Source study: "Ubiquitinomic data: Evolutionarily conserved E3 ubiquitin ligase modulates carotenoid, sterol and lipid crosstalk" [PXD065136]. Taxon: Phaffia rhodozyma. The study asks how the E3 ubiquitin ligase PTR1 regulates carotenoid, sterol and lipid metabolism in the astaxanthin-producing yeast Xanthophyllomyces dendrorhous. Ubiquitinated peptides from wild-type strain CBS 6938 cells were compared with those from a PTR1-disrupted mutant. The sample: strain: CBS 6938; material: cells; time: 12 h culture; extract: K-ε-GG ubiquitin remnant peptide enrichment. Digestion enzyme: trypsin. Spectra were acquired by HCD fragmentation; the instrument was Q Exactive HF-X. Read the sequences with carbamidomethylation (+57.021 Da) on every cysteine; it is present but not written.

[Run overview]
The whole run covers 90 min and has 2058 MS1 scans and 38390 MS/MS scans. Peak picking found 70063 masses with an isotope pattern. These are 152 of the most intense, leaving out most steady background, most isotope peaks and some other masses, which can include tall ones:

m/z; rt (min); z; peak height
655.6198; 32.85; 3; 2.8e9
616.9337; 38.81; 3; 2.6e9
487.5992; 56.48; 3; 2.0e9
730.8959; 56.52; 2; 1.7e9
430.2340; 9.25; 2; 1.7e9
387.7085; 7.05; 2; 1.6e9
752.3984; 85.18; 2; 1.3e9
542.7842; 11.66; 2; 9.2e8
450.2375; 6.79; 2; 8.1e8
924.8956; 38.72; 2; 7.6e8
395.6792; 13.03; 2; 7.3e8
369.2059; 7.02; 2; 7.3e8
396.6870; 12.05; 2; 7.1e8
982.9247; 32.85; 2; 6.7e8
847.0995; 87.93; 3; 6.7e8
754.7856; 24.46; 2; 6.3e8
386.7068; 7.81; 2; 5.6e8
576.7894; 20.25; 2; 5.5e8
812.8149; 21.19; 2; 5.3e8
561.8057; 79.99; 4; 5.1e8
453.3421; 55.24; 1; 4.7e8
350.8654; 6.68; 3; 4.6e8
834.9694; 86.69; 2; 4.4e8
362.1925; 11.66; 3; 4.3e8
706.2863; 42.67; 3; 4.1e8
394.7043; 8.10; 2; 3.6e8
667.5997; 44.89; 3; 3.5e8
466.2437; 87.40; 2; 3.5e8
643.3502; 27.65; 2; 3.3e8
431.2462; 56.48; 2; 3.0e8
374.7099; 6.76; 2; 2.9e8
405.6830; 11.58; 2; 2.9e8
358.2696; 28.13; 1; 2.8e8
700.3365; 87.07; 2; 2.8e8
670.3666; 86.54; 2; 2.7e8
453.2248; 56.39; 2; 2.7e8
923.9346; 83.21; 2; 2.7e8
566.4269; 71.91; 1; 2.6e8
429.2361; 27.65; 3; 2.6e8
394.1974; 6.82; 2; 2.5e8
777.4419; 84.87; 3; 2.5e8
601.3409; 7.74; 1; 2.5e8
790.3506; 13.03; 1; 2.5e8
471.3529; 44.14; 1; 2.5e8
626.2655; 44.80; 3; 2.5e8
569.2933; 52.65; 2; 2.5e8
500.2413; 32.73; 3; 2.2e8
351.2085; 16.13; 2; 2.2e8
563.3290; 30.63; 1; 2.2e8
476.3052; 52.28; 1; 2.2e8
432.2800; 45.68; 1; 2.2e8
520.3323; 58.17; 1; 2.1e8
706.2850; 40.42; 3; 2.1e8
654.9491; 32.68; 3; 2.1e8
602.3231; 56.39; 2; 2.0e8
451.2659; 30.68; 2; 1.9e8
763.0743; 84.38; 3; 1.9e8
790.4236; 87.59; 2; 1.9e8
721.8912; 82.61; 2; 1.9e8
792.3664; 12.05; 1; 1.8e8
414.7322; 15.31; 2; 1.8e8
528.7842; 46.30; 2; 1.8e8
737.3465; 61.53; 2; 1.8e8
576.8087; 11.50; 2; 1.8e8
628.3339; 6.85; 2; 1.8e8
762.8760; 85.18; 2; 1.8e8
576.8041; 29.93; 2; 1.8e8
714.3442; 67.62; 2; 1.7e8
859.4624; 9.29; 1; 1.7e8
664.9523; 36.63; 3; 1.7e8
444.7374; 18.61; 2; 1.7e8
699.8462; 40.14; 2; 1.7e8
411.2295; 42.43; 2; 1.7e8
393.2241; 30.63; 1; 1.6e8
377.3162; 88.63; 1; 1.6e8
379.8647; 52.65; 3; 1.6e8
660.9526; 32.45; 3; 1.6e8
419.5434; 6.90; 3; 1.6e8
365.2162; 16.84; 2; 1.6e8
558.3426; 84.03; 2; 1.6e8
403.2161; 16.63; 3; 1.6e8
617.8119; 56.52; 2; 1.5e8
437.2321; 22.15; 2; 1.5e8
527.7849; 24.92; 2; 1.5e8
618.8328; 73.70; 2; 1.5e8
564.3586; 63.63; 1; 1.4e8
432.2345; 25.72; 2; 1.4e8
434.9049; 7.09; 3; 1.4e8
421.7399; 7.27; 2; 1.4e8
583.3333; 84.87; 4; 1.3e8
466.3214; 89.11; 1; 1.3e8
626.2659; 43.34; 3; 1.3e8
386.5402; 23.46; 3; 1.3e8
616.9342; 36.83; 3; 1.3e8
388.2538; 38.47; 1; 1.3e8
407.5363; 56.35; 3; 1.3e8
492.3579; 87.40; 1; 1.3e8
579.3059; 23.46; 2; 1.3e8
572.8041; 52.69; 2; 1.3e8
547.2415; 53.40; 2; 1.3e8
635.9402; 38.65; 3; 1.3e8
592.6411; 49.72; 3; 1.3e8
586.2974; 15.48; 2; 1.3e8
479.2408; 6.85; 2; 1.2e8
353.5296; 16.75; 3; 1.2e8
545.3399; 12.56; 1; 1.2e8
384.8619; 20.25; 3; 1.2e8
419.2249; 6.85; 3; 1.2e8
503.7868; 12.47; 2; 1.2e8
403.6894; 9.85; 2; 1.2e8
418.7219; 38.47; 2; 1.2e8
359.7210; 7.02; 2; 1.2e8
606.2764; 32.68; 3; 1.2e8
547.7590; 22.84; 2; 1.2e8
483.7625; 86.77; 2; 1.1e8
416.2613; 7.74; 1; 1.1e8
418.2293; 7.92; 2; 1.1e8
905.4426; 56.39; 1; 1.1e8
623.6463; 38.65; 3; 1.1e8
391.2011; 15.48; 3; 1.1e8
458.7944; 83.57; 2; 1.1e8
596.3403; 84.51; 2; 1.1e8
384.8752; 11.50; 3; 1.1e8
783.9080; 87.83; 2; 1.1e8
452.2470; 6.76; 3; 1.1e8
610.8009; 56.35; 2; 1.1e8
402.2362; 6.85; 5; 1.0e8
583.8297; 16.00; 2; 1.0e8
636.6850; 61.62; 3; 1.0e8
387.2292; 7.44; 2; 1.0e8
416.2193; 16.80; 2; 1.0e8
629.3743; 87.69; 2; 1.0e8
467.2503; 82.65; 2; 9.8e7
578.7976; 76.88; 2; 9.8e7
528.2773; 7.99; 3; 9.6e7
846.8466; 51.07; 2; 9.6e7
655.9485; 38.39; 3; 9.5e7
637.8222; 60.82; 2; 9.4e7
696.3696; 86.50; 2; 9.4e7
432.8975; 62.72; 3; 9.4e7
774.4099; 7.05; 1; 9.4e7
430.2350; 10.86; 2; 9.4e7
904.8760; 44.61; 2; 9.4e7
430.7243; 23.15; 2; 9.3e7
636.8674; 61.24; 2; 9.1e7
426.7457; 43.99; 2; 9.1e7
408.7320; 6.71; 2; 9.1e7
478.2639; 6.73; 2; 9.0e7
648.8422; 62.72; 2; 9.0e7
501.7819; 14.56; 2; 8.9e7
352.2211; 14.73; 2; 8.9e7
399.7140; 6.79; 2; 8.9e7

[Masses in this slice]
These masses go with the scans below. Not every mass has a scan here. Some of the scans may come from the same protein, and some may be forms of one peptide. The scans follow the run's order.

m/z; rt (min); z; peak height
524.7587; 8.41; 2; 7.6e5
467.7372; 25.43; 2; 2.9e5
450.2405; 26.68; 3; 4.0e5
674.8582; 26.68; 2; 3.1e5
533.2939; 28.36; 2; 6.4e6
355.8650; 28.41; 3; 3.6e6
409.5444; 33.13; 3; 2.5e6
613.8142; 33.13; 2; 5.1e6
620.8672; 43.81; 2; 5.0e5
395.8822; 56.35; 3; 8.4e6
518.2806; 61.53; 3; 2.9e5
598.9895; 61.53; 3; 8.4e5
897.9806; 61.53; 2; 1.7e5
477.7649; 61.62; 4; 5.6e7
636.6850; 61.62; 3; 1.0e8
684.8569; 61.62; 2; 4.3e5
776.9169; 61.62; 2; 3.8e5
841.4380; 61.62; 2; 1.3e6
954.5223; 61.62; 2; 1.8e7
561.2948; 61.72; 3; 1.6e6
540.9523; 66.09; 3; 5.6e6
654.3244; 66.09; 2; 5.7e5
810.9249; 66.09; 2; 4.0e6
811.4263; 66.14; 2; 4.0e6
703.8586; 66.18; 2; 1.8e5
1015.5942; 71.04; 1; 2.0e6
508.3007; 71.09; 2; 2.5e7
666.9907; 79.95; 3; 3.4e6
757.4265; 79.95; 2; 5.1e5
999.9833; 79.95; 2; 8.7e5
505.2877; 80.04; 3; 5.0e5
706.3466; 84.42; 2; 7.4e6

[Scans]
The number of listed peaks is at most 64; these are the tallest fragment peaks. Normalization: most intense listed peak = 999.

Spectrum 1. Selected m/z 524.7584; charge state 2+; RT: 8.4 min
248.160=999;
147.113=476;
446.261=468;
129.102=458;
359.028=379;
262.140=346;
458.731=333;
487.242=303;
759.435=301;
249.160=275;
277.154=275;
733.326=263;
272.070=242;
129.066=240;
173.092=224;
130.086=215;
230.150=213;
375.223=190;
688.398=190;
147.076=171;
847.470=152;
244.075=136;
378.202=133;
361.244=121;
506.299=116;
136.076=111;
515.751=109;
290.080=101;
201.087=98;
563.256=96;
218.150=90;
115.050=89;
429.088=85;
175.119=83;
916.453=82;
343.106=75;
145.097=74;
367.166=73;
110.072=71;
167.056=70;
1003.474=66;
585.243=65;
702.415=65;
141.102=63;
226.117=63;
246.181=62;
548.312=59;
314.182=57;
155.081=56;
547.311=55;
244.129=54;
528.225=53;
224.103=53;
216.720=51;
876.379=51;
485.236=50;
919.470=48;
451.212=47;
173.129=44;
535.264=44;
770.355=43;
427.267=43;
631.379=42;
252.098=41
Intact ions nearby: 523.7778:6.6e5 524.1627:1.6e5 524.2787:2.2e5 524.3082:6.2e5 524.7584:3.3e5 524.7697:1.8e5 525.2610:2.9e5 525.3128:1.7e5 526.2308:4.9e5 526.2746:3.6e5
Peak labels:
  147.113 y1+ +K
  262.140 y2+ +D
  375.223 y3+ +L
  446.261 y4+ +A
  688.398 y5+ +K[+114.0429]
  759.435 y6+ +A
  919.470 y7+ +C
  290.080 b2+ +EC
  129.102 y1-H2O+
  130.086 y1-NH3+
  244.129 y2-H2O+
  272.070 b2-H2O+
  343.106 b3-H2O+
  585.243 b4-H2O+
  770.355 b6-NH3+
  515.751 p-H2O++
  427.267 internal-K[+114.0429]AL
Match: ECAK[+114.0429]ALDK
ID confidence: near certain, 99%
Source protein: 40S ribosomal protein S12 (A0A0F7SMC9, Phaffia rhodozyma)

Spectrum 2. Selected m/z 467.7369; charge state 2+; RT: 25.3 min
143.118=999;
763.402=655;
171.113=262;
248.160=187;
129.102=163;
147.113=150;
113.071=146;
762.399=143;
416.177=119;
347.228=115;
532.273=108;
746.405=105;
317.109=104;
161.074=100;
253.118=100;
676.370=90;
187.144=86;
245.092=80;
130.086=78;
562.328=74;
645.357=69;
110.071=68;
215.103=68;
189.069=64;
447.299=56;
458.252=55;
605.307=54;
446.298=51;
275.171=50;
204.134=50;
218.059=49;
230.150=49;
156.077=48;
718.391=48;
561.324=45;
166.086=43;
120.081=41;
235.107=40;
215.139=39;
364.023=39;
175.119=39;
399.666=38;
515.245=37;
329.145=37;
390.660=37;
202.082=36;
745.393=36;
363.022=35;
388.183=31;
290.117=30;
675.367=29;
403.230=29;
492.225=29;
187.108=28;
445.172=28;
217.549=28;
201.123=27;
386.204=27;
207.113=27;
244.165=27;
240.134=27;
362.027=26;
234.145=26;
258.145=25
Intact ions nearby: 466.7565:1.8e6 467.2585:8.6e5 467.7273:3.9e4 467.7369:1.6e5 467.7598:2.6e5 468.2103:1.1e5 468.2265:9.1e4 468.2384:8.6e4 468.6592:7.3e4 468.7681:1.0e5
Peak labels:
  147.113 y1+ +K
  204.134 y2+ +G
  275.171 y3+ +A
  403.230 y4+ +Q
  532.273 y5+ +E
  645.357 y6+ +L
  746.405 y7+ +T
  189.069 b2+ +GM
  290.117 b3+ +T
  129.102 y1-H2O+
  130.086 y1-NH3+
  187.108 y2-NH3+
  258.145 y3-NH3+
  386.204 y4-NH3+
  515.245 y5-NH3+
  161.074 a2+
Match: GMTLEQAGK
ID confidence: near certain, 99%
Source protein: Iron-sulfur cluster assembly protein (A0A0F7SRA5, Phaffia rhodozyma)

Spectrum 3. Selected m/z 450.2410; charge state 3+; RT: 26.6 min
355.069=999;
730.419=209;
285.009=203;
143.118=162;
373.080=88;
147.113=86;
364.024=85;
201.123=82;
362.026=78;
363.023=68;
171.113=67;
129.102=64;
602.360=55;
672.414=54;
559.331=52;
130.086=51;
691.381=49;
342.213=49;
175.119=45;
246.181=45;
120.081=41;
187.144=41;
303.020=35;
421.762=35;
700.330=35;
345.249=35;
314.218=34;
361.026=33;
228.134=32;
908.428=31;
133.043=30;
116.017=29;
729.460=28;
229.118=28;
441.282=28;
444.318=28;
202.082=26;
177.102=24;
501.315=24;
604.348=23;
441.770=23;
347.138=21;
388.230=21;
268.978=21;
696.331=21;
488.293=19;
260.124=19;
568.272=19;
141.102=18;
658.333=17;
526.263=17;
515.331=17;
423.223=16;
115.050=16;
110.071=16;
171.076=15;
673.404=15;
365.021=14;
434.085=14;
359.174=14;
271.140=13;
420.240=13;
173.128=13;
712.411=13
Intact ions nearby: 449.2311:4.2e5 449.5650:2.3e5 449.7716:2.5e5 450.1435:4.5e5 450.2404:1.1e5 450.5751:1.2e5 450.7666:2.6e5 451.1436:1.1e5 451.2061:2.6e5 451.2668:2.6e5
Peak labels:
  147.113 y1+ +K
  246.181 y2+ +V
  345.249 y3+ +V
  173.128 y3++
  444.318 y4+ +V
  604.348 y5+ +C
  691.381 y6+ +S
  908.428 y8+ +GC
  342.213 b2+ +K[+114.0429]V
  441.282 b3+ +V
  658.333 b5+ +GC
  129.102 y1-H2O+
  130.086 y1-NH3+
  314.218 a2+
  133.043 imm(C(cam))
Match: K[+114.0429]VVGCSCVVVK
ID confidence: very likely, 90%
Source protein: 40S ribosomal protein S12 (A0A0F7SMC9, Phaffia rhodozyma)
Further peaks fit a co-eluting peptide: AVGATIVNR (2+, m/z 450.77): b2+ 171.113, y1+ 175.119, b3+ 228.134, y3+ 388.230, y4+ 501.315, y5+ 602.360, y7+ 730.419

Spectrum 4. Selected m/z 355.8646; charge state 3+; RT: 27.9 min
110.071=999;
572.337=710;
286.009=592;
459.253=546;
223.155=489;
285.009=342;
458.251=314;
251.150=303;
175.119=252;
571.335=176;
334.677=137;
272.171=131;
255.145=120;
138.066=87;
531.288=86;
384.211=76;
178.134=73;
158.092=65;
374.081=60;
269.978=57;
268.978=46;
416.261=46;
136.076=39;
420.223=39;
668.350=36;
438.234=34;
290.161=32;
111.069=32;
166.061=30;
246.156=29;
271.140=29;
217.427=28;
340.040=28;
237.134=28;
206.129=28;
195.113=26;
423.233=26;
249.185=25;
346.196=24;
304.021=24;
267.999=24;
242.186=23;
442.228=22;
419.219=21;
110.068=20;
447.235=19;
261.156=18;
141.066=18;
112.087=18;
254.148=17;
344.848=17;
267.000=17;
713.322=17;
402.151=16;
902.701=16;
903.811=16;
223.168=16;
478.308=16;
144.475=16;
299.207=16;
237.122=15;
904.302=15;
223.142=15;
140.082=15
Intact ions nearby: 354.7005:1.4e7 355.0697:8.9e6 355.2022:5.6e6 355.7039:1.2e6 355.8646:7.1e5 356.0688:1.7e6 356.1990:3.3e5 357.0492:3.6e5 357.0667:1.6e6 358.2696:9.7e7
Peak labels:
  175.119 y1+ +R
  246.156 y2+ +A
  416.261 y4+ +GL
  531.288 y5+ +D
  668.350 y6+ +H
  334.677 y6++
  384.211 y7++ +V
  158.092 a2+
  110.071 imm(H)
  112.087 imm(R-NH3)
Match: NALVHDGLAR
ID confidence: near certain, 99%
Source protein: 40S ribosomal protein S12 (A0A0F7SMC9, Phaffia rhodozyma)

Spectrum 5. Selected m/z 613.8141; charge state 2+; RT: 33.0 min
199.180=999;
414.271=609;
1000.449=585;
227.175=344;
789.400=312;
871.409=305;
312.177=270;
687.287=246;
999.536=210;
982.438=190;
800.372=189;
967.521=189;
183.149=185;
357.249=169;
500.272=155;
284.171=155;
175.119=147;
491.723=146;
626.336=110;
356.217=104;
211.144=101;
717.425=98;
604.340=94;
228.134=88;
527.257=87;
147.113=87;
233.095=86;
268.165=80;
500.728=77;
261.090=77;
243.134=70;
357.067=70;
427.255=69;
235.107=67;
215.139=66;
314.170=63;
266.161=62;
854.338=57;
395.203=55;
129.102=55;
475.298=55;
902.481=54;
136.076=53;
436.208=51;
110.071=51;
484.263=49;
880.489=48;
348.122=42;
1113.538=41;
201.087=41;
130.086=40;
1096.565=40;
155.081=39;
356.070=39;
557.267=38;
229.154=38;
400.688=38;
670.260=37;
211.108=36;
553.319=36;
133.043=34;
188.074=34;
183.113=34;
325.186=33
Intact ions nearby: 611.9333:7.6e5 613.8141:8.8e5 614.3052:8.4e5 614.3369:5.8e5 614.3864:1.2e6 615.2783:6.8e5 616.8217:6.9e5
Peak labels:
  147.113 y1+ +K
  284.171 y2+ +H
  527.257 y4+ +NE
  687.287 y5+ +C
  800.372 y6+ +L
  400.688 y6++
  871.409 y7+ +A
  436.208 y7++
  1000.449 y8+ +E
  500.728 y8++
  1113.538 y9+ +I
  557.267 y9++
  227.175 b2+ +LI
  356.217 b3+ +E
  427.255 b4+ +A
  129.102 y1-H2O+
  130.086 y1-NH3+
  266.161 y2-H2O+
  395.203 y3-H2O+
  670.260 y5-NH3+
  982.438 y8-H2O+
  491.723 y8-H2O++
  199.180 a2+
  201.087 internal-EA
  215.139 internal-IE-CO
  243.134 internal-IE
  314.170 internal-IEA
  110.071 imm(H)
  133.043 imm(C(cam))
Match: LIEALCNEHK
ID confidence: near certain, 99%
Source protein: 40S ribosomal protein S12 (A0A0F7SMC9, Phaffia rhodozyma)

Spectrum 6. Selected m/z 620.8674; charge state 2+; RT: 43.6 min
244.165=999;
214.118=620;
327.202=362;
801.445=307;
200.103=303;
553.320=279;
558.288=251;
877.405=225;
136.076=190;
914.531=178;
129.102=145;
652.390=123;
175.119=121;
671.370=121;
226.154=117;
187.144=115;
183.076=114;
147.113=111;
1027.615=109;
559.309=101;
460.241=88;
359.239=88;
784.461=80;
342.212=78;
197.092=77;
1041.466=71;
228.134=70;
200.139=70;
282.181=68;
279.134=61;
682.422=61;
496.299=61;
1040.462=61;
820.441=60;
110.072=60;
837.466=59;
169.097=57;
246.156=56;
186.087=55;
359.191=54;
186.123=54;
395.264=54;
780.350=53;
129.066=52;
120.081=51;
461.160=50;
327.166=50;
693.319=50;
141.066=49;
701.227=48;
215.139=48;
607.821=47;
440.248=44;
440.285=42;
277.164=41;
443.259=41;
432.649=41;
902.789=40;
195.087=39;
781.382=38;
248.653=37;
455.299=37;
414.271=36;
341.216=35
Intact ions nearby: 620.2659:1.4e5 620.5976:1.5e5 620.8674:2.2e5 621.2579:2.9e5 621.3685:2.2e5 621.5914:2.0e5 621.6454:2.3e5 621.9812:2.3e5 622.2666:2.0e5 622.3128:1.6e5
Peak labels:
  147.113 y1+ +K
  244.165 y2+ +P
  359.191 y3+ +D
  460.241 y4+ +T
  559.309 y5+ +V
  801.445 y6+ +K[+114.0429]
  914.531 y7+ +I
  1027.615 y8+ +L
  214.118 b2+ +VN
  327.202 b3+ +L
  440.285 b4+ +I
  682.422 b5+ +K[+114.0429]
  129.102 y1-H2O+
  226.154 y2-H2O+
  197.092 b2-NH3+
  186.123 a2+
  200.139 internal-NL-CO
  228.134 internal-NL
  341.216 internal-NLI
  342.212 internal-K[+114.0429]V
  443.259 internal-K[+114.0429]VT
  455.299 internal-IK[+114.0429]V
  558.288 internal-K[+114.0429]VTD
Match: VNLIK[+114.0429]VTDPK
ID confidence: near certain, 99%
Source protein: 40S ribosomal protein S12 (A0A0F7SMC9, Phaffia rhodozyma)

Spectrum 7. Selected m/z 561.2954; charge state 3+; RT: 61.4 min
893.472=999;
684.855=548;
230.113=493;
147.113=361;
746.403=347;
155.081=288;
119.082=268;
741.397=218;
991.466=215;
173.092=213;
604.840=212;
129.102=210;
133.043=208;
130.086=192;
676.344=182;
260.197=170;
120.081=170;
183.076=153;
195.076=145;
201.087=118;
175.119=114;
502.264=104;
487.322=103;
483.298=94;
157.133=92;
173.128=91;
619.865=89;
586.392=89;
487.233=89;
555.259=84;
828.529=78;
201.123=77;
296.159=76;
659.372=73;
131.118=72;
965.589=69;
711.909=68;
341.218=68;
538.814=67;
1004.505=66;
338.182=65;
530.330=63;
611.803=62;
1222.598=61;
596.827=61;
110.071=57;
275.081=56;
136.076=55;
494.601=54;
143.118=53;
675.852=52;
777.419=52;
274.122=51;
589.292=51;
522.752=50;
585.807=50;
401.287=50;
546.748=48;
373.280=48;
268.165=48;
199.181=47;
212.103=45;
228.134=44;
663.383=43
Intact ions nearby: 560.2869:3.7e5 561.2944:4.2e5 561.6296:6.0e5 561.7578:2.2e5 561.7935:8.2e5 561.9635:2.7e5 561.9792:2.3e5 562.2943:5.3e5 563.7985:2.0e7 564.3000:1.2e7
Peak labels:
  147.113 y1+ +K
  260.197 y2+ +I
  373.280 y3+ +L
  487.322 y4+ +N
  586.392 y5+ +V
  828.529 y6+ +K[+114.0429]
  965.589 y7+ +H
  483.298 y7++
  604.840 y9++ +NE
  684.855 y10++ +C
  741.397 y11++ +L
  494.601 y11+++
  201.087 b2+ +EA
  129.102 y1-H2O+
  130.086 y1-NH3+
  538.814 y8-H2O++
  675.852 y10-H2O++
  676.344 y10-NH3++
  183.076 b2-H2O+
  296.159 b3-H2O+
  173.092 a2+
  341.218 internal-NLI
  110.071 imm(H)
  133.043 imm(C(cam))
Match: EALCNEHK[+114.0429]VNLIK
ID confidence: near certain, 99%
Source protein: 40S ribosomal protein S12 (A0A0F7SMC9, Phaffia rhodozyma)

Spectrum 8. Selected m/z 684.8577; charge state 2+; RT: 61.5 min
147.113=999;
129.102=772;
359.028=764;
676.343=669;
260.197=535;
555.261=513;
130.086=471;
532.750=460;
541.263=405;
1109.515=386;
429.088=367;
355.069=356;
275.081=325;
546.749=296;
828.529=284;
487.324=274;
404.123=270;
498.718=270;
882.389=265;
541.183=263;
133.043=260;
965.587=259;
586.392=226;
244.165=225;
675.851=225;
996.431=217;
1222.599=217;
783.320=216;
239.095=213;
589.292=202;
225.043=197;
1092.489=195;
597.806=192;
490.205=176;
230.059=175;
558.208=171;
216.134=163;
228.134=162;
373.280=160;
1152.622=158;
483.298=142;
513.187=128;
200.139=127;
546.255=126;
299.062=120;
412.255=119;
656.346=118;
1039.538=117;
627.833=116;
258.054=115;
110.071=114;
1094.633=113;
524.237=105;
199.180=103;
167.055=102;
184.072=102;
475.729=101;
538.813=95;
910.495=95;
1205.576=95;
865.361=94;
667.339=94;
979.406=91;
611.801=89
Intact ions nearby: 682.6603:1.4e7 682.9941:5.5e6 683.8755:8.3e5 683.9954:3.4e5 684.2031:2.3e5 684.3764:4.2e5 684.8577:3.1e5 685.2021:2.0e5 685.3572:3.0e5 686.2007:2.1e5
Compared with scan 7, this peptide measures about 313.16 Da lighter. Shared peaks include that scan's y1+, y2+, y3+, y4+, y5+, y6+, y7+ and y7++.
Peak labels:
  147.113 y1+ +K
  260.197 y2+ +I
  373.280 y3+ +L
  487.324 y4+ +N
  586.392 y5+ +V
  828.529 y6+ +K[+114.0429]
  965.587 y7+ +H
  483.298 y7++
  1094.633 y8+ +E
  275.081 b2+ +CN
  404.123 b3+ +E
  541.183 b4+ +H
  783.320 b5+ +K[+114.0429]
  882.389 b6+ +V
  996.431 b7+ +N
  498.718 b7++
  1109.515 b8+ +L
  555.261 b8++
  1222.599 b9+ +I
  611.801 b9++
  129.102 y1-H2O+
  130.086 y1-NH3+
  538.813 y8-H2O++
  258.054 b2-NH3+
  865.361 b6-NH3+
  979.406 b7-NH3+
  490.205 b7-NH3++
  1092.489 b8-NH3+
  546.255 b8-H2O++
  546.749 b8-NH3++
  1205.576 b9-NH3+
  133.043 a1+
  513.187 a4+
  675.851 p-H2O++
  676.343 p-NH3++
  200.139 internal-NL-CO
  228.134 internal-NL
  110.071 imm(H)
Match: CNEHK[+114.0429]VNLIK
ID confidence: near certain, 99%
Source protein: 40S ribosomal protein S12 (A0A0F7SMC9, Phaffia rhodozyma)

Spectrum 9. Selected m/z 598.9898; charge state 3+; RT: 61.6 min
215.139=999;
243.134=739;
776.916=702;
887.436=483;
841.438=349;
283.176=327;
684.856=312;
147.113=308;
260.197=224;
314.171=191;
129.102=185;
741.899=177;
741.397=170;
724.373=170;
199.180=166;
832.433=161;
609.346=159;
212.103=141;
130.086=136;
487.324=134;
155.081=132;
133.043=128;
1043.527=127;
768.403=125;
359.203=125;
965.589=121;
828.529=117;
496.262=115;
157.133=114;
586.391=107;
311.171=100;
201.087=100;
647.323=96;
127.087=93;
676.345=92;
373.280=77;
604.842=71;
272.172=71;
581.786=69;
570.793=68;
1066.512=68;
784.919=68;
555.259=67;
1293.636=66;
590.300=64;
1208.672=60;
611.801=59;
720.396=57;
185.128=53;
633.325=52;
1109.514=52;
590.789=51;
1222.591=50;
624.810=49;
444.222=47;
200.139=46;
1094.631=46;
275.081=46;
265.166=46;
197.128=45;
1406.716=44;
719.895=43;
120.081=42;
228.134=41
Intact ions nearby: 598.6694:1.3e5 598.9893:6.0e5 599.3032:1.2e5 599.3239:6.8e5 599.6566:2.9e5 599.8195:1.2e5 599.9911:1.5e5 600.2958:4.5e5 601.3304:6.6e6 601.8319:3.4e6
Compared with scan 7, this peptide measures about 113.08 Da heavier. The peaks in common include scan 7's y3+, y4+, y5+, y6+, y7+, y9++, y10++ and y11++. Shifted by that mass: that scan's b2+ to 314.171 (b3+ here).
Peak labels:
  147.113 y1+ +K
  260.197 y2+ +I
  373.280 y3+ +L
  487.324 y4+ +N
  586.391 y5+ +V
  828.529 y6+ +K[+114.0429]
  965.589 y7+ +H
  1094.631 y8+ +E
  1208.672 y9+ +N
  604.842 y9++
  684.856 y10++ +C
  741.397 y11++ +L
  776.916 y12++ +A
  841.438 y13++ +E
  243.134 b2+ +IE
  314.171 b3+ +A
  129.102 y1-H2O+
  130.086 y1-NH3+
  676.345 y10-NH3++
  768.403 y12-NH3++
  832.433 y13-H2O++
  215.139 a2+
  157.133 internal-AL-CO
  185.128 internal-AL
  200.139 internal-NL-CO
  201.087 internal-EA
  228.134 internal-NL
  275.081 internal-CN
  133.043 imm(C(cam))
  741.899 y11++ M+1
Match: IEALCNEHK[+114.0429]VNLIK
ID confidence: near certain, 99%
Source protein: 40S ribosomal protein S12 (A0A0F7SMC9, Phaffia rhodozyma)

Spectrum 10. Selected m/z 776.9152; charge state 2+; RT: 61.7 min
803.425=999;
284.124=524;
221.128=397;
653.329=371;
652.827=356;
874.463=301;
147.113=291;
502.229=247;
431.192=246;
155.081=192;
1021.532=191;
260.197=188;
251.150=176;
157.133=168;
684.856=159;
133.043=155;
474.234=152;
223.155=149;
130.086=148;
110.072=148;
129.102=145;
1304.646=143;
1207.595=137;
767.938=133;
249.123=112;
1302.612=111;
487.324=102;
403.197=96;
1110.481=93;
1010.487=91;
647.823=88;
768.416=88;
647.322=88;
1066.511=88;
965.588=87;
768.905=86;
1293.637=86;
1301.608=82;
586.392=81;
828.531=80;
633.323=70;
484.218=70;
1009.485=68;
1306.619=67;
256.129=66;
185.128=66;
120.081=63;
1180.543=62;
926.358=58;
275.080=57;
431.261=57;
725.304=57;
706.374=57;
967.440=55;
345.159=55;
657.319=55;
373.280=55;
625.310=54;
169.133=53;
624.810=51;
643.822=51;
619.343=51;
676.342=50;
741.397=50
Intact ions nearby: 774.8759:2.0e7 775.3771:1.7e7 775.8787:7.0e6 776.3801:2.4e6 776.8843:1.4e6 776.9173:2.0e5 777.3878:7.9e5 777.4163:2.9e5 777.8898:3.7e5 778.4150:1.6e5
Against scan 7, this peptide measures about 129.05 Da lighter. Shared peaks include that scan's y2+, y3+, y4+, y5+, y6+, y7+, y10++ and y11++.
Peak labels:
  147.113 y1+ +K
  260.197 y2+ +I
  373.280 y3+ +L
  487.324 y4+ +N
  586.392 y5+ +V
  828.531 y6+ +K[+114.0429]
  965.588 y7+ +H
  684.856 y10++ +CNE
  741.397 y11++ +L
  185.128 b2+ +AL
  345.159 b3+ +C
  725.304 b6+ +NEH
  967.440 b7+ +K[+114.0429]
  1066.511 b8+ +V
  1180.543 b9+ +N
  1293.637 b10+ +L
  647.322 b10++
  129.102 y1-H2O+
  130.086 y1-NH3+
  676.342 y10-NH3++
  157.133 a2+
  110.072 imm(H)
  133.043 imm(C(cam))
  647.823 b10++ M+1
Match: ALCNEHK[+114.0429]VNLIK
ID confidence: near certain, 99%
Source protein: 40S ribosomal protein S12 (A0A0F7SMC9, Phaffia rhodozyma)

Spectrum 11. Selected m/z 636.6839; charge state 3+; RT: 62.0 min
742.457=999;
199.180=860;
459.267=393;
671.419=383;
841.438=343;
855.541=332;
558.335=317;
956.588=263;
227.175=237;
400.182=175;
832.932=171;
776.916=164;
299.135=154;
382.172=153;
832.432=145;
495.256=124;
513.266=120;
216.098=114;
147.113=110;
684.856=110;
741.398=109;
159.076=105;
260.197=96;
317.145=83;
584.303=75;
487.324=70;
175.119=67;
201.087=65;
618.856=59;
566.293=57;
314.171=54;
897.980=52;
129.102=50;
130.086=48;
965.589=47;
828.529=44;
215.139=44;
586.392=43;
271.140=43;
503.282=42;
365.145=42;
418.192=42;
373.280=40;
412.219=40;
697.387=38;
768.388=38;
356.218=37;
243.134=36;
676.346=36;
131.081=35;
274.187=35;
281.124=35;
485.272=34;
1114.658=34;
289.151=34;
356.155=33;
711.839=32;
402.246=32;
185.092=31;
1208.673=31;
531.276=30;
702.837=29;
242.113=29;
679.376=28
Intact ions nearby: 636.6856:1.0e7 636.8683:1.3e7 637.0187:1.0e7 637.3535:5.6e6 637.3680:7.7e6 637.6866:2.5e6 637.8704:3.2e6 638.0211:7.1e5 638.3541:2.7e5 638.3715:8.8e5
Against scan 9, the neutral mass is about 113.08 Da heavier. Recurring here: scan 9's y5+, y6+, y7+, y9+, y10++, y11++, y12++ and y13++. Shifted by that mass: that scan's b2+ to 356.218 (b3+ here).
Peak labels:
  147.113 y1+ +K
  260.197 y2+ +I
  373.280 y3+ +L
  487.324 y4+ +N
  586.392 y5+ +V
  828.529 y6+ +K[+114.0429]
  965.589 y7+ +H
  1208.673 y9+ +NE
  684.856 y10++ +C
  741.398 y11++ +L
  776.916 y12++ +A
  841.438 y13++ +E
  897.980 y14++ +I
  227.175 b2+ +LI
  356.218 b3+ +E
  768.388 b12++
  129.102 y1-H2O+
  130.086 y1-NH3+
  676.346 y10-NH3++
  832.432 y13-H2O++
  832.932 y13-NH3++
  199.180 a2+
  314.171 internal-IEA
Match: LIEALCNEHK[+114.0429]VNLIK
ID confidence: near certain, 99%
Source protein: 40S ribosomal protein S12 (A0A0F7SMC9, Phaffia rhodozyma)
Further peaks fit a co-eluting peptide: TGGTTIALVGQVR (2+, m/z 636.87): b2+ 159.076, y1+ 175.119, b3+ 216.098, y2+ 274.187, b4+ 317.145, y3+ 402.246, b5+ 418.192, y4+ 459.267, b6+ 531.276, y5+ 558.335, y6+ 671.419, y7+ 742.457, y8+ 855.541, y9+ 956.588, y11+ 1114.658

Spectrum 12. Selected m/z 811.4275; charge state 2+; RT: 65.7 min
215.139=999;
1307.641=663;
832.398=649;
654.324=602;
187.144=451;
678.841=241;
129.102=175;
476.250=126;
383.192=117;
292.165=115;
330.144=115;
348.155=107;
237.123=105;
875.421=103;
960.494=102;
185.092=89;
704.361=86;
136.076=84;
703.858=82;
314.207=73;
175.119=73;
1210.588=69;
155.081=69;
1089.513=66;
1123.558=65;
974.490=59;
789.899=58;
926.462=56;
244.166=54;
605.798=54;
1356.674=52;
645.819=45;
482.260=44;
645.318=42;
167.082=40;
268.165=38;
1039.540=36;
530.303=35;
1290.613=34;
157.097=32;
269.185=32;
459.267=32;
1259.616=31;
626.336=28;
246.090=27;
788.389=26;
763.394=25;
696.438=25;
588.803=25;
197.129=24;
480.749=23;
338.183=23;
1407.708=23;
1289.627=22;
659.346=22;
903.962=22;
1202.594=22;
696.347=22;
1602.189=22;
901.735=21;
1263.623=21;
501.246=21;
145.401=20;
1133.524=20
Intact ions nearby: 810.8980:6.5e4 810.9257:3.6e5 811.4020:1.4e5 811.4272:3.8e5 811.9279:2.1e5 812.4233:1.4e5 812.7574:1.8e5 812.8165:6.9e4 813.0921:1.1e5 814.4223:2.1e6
Peak labels:
  175.119 y1+ +R
  338.183 y2+ +Y
  501.246 y3+ +Y
  832.398 y6+ +PAY
  960.494 y7+ +K
  480.749 y7++
  1123.558 y8+ +Y
  1210.588 y9+ +S
  605.798 y9++
  1307.641 y10+ +P
  654.324 y10++
  703.858 y11++ +V
  215.139 b2+ +TL
  314.207 b3+ +V
  1289.627 y10-H2O+
  1290.613 y10-NH3+
  645.318 y10-H2O++
  197.129 b2-H2O+
  187.144 a2+
  157.097 internal-PS-CO
  167.082 internal-PS-H2O
  185.092 internal-PS
  292.165 internal-YK
  330.144 internal-PSY-H2O
  348.155 internal-PSY
  476.250 internal-PSYK
  136.076 imm(Y)
  645.819 y10-H2O++ M+1
  704.361 y11++ M+1
Match: TLVPSYKPAYYYR selected as M+1
ID confidence: near certain, 99%
Source protein: Uncharacterized protein (A0A0F7SM81, Phaffia rhodozyma)

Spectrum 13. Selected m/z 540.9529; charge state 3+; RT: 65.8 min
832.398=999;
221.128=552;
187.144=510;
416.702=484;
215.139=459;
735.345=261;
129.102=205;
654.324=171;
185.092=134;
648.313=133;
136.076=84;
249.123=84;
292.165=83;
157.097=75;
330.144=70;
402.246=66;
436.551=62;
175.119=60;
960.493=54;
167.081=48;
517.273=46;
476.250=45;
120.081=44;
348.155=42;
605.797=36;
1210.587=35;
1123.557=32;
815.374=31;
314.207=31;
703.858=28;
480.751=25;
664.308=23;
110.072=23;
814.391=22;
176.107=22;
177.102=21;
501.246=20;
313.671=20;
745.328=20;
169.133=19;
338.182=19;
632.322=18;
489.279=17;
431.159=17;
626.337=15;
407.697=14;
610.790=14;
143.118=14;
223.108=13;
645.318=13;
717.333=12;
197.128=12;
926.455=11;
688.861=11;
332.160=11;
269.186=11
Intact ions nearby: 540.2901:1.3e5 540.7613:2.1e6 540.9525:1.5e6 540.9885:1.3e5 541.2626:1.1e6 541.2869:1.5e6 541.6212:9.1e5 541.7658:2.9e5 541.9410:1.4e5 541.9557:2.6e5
Peak labels:
  175.119 y1+ +R
  338.182 y2+ +Y
  501.246 y3+ +Y
  664.308 y4+ +Y
  735.345 y5+ +A
  832.398 y6+ +P
  416.702 y6++
  960.493 y7+ +K
  480.751 y7++
  1123.557 y8+ +Y
  1210.587 y9+ +S
  605.797 y9++
  654.324 y10++ +P
  436.551 y10+++
  703.858 y11++ +V
  215.139 b2+ +TL
  314.207 b3+ +V
  815.374 y6-NH3+
  645.318 y10-H2O++
  197.128 b2-H2O+
  187.144 a2+
  157.097 internal-PS-CO
  167.081 internal-PS-H2O
  185.092 internal-PS
  292.165 internal-YK
  330.144 internal-PSY-H2O
  332.160 internal-PAY
  348.155 internal-PSY
  476.250 internal-PSYK
  136.076 imm(Y)
Match: TLVPSYKPAYYYR
ID confidence: near certain, 99%
Source protein: Uncharacterized protein (A0A0F7SM81, Phaffia rhodozyma)

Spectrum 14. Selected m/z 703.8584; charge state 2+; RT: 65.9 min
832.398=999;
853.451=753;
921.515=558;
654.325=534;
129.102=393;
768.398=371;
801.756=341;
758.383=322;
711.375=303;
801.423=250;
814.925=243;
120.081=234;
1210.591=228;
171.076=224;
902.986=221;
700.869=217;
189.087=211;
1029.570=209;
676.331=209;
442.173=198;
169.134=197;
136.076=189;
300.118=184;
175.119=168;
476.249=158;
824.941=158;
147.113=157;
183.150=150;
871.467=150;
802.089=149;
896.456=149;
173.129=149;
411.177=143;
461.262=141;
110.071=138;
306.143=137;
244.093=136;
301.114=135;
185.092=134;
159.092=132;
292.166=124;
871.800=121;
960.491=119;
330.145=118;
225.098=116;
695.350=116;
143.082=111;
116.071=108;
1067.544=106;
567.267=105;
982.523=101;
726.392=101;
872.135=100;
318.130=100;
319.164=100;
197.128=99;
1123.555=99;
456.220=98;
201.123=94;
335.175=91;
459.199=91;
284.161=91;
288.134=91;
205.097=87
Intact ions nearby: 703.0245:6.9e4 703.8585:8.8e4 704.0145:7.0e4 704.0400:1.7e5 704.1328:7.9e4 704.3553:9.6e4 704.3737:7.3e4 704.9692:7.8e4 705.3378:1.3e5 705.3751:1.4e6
Compared with scan 13, the neutral mass is about 214.13 Da lighter. The peaks in common include scan 13's y1+, y6+, y7+, y8+, y9+ and y10++.
Peak labels:
  175.119 y1+ +R
  832.398 y6+
  960.491 y7+ +K
  1123.555 y8+ +Y
  1210.591 y9+ +S
  654.325 y10++ +P
  197.128 b2+ +VP
  284.161 b3+ +S
  169.134 a2+
  695.350 p-NH3++
  476.249 internal-PSYK
  136.076 imm(Y)
Match: VPSYKPAYYYR
ID confidence: near certain, 99%
Source protein: Uncharacterized protein (A0A0F7SM81, Phaffia rhodozyma)

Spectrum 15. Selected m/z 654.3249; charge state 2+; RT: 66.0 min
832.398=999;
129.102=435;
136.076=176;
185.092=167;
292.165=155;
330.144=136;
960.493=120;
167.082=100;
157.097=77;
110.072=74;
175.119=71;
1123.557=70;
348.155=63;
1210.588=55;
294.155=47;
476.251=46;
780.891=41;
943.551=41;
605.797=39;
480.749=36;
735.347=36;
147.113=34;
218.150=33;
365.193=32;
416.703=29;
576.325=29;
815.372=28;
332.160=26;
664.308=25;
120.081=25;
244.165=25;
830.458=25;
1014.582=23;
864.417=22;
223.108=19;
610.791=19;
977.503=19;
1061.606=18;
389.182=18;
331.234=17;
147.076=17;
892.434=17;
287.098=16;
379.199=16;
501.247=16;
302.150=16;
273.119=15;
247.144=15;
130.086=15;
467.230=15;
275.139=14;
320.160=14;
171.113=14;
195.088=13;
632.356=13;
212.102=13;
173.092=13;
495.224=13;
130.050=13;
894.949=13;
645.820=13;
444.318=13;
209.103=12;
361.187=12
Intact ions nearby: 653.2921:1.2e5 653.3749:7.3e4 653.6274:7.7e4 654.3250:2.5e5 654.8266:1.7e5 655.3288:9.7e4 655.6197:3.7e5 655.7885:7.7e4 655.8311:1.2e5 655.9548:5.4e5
Compared with scan 14, the neutral mass is about 99.07 Da lighter. The peaks in common include scan 14's y1+, y6+, y7+, y8+ and y9+. Shifted by that mass: scan 14's b3+ to 185.092 (b2+ here).
Peak labels:
  175.119 y1+ +R
  501.247 y3+ +YY
  664.308 y4+ +Y
  735.347 y5+ +A
  832.398 y6+ +P
  416.703 y6++
  960.493 y7+ +K
  480.749 y7++
  1123.557 y8+ +Y
  1210.588 y9+ +S
  605.797 y9++
  185.092 b2+ +PS
  348.155 b3+ +Y
  476.251 b4+ +K
  815.372 y6-NH3+
  167.082 b2-H2O+
  330.144 b3-H2O+
  157.097 a2+
  320.160 a3+
  292.165 internal-YK
  332.160 internal-PAY
  361.187 internal-SYK-H2O
  379.199 internal-SYK
  495.224 internal-PAYY
  136.076 imm(Y)
Match: PSYKPAYYYR
ID confidence: near certain, 99%
Source protein: Uncharacterized protein (A0A0F7SM81, Phaffia rhodozyma)

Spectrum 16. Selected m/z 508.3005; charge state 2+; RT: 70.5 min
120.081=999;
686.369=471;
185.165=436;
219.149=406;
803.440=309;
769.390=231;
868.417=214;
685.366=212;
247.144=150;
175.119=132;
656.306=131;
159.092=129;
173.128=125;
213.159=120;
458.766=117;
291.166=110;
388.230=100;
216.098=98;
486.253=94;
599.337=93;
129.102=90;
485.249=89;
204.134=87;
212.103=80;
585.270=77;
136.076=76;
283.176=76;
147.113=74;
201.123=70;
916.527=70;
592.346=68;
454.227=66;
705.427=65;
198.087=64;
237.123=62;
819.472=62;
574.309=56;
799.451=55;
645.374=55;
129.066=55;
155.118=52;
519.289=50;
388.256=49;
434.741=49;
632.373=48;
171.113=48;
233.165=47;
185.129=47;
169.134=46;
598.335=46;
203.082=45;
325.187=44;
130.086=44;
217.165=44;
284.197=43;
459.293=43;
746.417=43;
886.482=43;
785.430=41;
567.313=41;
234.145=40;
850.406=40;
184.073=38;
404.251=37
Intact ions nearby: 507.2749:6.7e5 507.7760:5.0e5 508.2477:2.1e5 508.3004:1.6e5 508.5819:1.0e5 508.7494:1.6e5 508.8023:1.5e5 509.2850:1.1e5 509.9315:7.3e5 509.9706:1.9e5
Peak labels:
  147.113 y1+ +K
  388.256 y4+ +GLA
  459.293 y5+ +A
  645.374 y6+ +W
  746.417 y7+ +T
  803.440 y8+ +G
  916.527 y9+ +L
  458.766 y9++
  213.159 b2+ +VL
  685.366 b7+
  129.102 y1-H2O+
  130.086 y1-NH3+
  201.123 y2-NH3+
  785.430 y8-H2O+
  185.165 a2+
  159.092 imm(W)
Match: VLGTWAGLAK
ID confidence: near certain, 99%
Source protein: 40S ribosomal protein S12 (A0A0F7SMC9, Phaffia rhodozyma)

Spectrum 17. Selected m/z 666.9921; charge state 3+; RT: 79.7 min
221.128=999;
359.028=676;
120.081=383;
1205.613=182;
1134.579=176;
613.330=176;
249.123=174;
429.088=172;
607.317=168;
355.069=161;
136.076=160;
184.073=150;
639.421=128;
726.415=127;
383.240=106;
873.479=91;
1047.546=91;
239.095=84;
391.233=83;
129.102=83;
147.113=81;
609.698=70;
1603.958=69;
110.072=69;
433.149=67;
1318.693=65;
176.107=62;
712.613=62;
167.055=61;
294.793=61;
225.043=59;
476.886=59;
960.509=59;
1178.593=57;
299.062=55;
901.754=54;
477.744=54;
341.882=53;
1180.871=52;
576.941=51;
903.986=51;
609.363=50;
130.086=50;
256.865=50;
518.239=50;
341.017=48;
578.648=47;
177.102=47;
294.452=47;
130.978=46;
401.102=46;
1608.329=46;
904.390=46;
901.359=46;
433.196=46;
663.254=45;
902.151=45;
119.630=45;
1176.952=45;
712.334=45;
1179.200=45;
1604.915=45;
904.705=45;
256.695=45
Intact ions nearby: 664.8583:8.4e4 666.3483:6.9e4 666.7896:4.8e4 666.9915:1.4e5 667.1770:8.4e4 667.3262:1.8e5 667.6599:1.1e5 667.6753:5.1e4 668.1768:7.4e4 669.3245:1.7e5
Peak labels:
  147.113 y1+ +K
  383.240 y3+ +HV
  613.330 y5+ +TE
  726.415 y6+ +I
  873.479 y7+ +F
  960.509 y8+ +S
  1047.546 y9+ +S
  1134.579 y10+ +S
  1205.613 y11+ +A
  1318.693 y12+ +I
  249.123 b2+ +TF
  129.102 y1-H2O+
  130.086 y1-NH3+
  663.254 b7-H2O+
  221.128 a2+
  110.072 imm(H)
  120.081 imm(F)
Match: TFGCGSAIASSSFITEHVK
ID confidence: near certain, 99%
Source protein: Iron-sulfur cluster assembly protein (A0A0F7SRA5, Phaffia rhodozyma)

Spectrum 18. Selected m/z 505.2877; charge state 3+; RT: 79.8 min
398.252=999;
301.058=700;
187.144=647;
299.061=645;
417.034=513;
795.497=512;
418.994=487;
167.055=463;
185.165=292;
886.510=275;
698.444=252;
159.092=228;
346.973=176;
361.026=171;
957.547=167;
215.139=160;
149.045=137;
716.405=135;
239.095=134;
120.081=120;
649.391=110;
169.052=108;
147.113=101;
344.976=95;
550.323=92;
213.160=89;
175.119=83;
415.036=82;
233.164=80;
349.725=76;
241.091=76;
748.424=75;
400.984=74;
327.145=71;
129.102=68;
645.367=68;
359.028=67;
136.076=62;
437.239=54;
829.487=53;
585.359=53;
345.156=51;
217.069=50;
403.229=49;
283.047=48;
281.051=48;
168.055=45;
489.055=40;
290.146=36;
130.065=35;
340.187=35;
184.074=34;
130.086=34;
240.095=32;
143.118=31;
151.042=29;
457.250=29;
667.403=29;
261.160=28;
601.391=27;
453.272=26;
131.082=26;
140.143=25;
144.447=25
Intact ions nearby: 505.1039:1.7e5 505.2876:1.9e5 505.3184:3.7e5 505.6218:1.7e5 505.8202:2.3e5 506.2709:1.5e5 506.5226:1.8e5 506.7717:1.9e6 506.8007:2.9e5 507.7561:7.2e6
Compared with scan 16, the neutral mass is about 498.25 Da heavier. Recurring here: scan 16's b2+. Shifted by that mass: scan 16's y1+ to 645.367 (y4+ here), y4+ to 886.510 (y7+ here), y5+ to 957.547 (y8+ here).
Peak labels:
  175.119 y1+ +R
  290.146 y2+ +D
  403.229 y3+ +I
  645.367 y4+ +K[+114.0429]
  716.405 y5+ +A
  829.487 y6+ +L
  886.510 y7+ +G
  957.547 y8+ +A
  213.160 b2+ +VL
  185.165 a2+
  159.092 imm(W)
Match: VLGTWAGLAK[+114.0429]IDR
ID confidence: near certain, 99%
Source protein: 40S ribosomal protein S12 (A0A0F7SMC9, Phaffia rhodozyma)

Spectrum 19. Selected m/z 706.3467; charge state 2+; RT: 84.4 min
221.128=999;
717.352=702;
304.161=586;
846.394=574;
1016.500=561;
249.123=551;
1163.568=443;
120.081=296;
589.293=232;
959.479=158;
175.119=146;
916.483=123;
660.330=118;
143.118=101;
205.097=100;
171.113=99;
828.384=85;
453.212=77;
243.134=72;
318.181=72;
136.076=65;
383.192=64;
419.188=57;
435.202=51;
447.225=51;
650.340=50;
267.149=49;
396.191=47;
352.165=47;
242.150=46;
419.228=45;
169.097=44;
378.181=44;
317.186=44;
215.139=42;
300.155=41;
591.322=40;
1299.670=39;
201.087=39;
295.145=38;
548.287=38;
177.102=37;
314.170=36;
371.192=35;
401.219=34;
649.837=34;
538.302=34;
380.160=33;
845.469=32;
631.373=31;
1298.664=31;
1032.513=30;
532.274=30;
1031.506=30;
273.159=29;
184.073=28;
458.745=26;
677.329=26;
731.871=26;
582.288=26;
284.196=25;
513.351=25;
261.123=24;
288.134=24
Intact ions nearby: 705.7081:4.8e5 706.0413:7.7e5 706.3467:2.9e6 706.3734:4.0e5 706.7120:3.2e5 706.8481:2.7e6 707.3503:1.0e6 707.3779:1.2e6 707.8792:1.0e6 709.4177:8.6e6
Peak labels:
  175.119 y1+ +R
  304.161 y2+ +E
  419.188 y3+ +D
  532.274 y4+ +L
  589.293 y5+ +G
  660.330 y6+ +A
  717.352 y7+ +G
  846.394 y8+ +E
  959.479 y9+ +L
  1016.500 y10+ +G
  1163.568 y11+ +F
  582.288 y11++
  249.123 b2+ +TF
  396.191 b3+ +F
  453.212 b4+ +G
  828.384 y8-H2O+
  378.181 b3-H2O+
  435.202 b4-H2O+
  548.287 b5-H2O+
  677.329 b6-H2O+
  221.128 a2+
  143.118 internal-GL-CO
  171.113 internal-GL
  177.102 internal-FG-CO
  205.097 internal-FG
  215.139 internal-LE-CO
  242.150 internal-AGL
  243.134 internal-LE
  267.149 internal-FF-CO
  295.145 internal-FF
  300.155 internal-GLE
  318.181 internal-FGL
  352.165 internal-FFG
  371.192 internal-LEGA
  447.225 internal-FGLE
  120.081 imm(F)
Match: TFFGLEGAGLDER
ID confidence: near certain, 99%
Source protein: Uncharacterized protein (A0A0F7SM81, Phaffia rhodozyma)

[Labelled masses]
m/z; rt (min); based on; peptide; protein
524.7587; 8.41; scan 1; ECAK[+114.0429]ALDK; 40S ribosomal protein S12 (A0A0F7SMC9)
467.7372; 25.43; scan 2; GMTLEQAGK; Iron-sulfur cluster assembly protein (A0A0F7SRA5)
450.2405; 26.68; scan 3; K[+114.0429]VVGCSCVVVK; 40S ribosomal protein S12 (A0A0F7SMC9)
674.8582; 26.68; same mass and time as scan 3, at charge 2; K[+114.0429]VVGCSCVVVK; 40S ribosomal protein S12 (A0A0F7SMC9)
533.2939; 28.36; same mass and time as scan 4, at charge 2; NALVHDGLAR; 40S ribosomal protein S12 (A0A0F7SMC9)
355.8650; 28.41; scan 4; NALVHDGLAR; 40S ribosomal protein S12 (A0A0F7SMC9)
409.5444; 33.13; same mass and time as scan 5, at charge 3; LIEALCNEHK; 40S ribosomal protein S12 (A0A0F7SMC9)
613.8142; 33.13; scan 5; LIEALCNEHK; 40S ribosomal protein S12 (A0A0F7SMC9)
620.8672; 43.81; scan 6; VNLIK[+114.0429]VTDPK; 40S ribosomal protein S12 (A0A0F7SMC9)
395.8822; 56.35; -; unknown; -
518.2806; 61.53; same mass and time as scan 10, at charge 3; ALCNEHK[+114.0429]VNLIK; 40S ribosomal protein S12 (A0A0F7SMC9)
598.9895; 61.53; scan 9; IEALCNEHK[+114.0429]VNLIK; 40S ribosomal protein S12 (A0A0F7SMC9)
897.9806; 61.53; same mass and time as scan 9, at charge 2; IEALCNEHK[+114.0429]VNLIK; 40S ribosomal protein S12 (A0A0F7SMC9)
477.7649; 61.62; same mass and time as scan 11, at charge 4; LIEALCNEHK[+114.0429]VNLIK; 40S ribosomal protein S12 (A0A0F7SMC9)
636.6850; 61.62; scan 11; LIEALCNEHK[+114.0429]VNLIK; 40S ribosomal protein S12 (A0A0F7SMC9)
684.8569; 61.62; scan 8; CNEHK[+114.0429]VNLIK; 40S ribosomal protein S12 (A0A0F7SMC9)
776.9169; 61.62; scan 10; ALCNEHK[+114.0429]VNLIK; 40S ribosomal protein S12 (A0A0F7SMC9)
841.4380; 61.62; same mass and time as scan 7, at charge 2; EALCNEHK[+114.0429]VNLIK; 40S ribosomal protein S12 (A0A0F7SMC9)
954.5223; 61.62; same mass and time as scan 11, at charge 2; LIEALCNEHK[+114.0429]VNLIK; 40S ribosomal protein S12 (A0A0F7SMC9)
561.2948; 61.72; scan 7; EALCNEHK[+114.0429]VNLIK; 40S ribosomal protein S12 (A0A0F7SMC9)
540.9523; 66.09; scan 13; TLVPSYKPAYYYR; Uncharacterized protein (A0A0F7SM81)
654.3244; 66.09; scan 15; PSYKPAYYYR; Uncharacterized protein (A0A0F7SM81)
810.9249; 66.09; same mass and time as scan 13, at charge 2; TLVPSYKPAYYYR; Uncharacterized protein (A0A0F7SM81)
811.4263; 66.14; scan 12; TLVPSYKPAYYYR selected as M+1; Uncharacterized protein (A0A0F7SM81)
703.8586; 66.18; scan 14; VPSYKPAYYYR; Uncharacterized protein (A0A0F7SM81)
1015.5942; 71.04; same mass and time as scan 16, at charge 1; VLGTWAGLAK; 40S ribosomal protein S12 (A0A0F7SMC9)
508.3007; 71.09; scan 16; VLGTWAGLAK; 40S ribosomal protein S12 (A0A0F7SMC9)
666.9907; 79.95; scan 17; TFGCGSAIASSSFITEHVK; Iron-sulfur cluster assembly protein (A0A0F7SRA5)
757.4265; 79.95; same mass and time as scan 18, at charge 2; VLGTWAGLAK[+114.0429]IDR; 40S ribosomal protein S12 (A0A0F7SMC9)
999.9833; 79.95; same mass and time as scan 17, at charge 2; TFGCGSAIASSSFITEHVK; Iron-sulfur cluster assembly protein (A0A0F7SRA5)
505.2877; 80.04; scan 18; VLGTWAGLAK[+114.0429]IDR; 40S ribosomal protein S12 (A0A0F7SMC9)
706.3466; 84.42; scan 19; TFFGLEGAGLDER; Uncharacterized protein (A0A0F7SM81)

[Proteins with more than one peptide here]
- Scans 1, 3, 4, 5, 6, 7, 8, 9, 10, 11, 16 and 18: 12 peptides of 40S ribosomal protein S12 (A0A0F7SMC9, Phaffia rhodozyma). These scans cover residues 40-49, 53-60, 80-112 and 118-128 of its 147 residues.
- Scans 2 and 17: 2 peptides of Iron-sulfur cluster assembly protein (A0A0F7SRA5, Phaffia rhodozyma). These scans cover residues 98-125 of its 170 residues.
- Scans 12, 13, 14, 15 and 19: 4 peptides of Uncharacterized protein (A0A0F7SM81, Phaffia rhodozyma). These scans cover residues 89-101 and 120-132 of its 159 residues.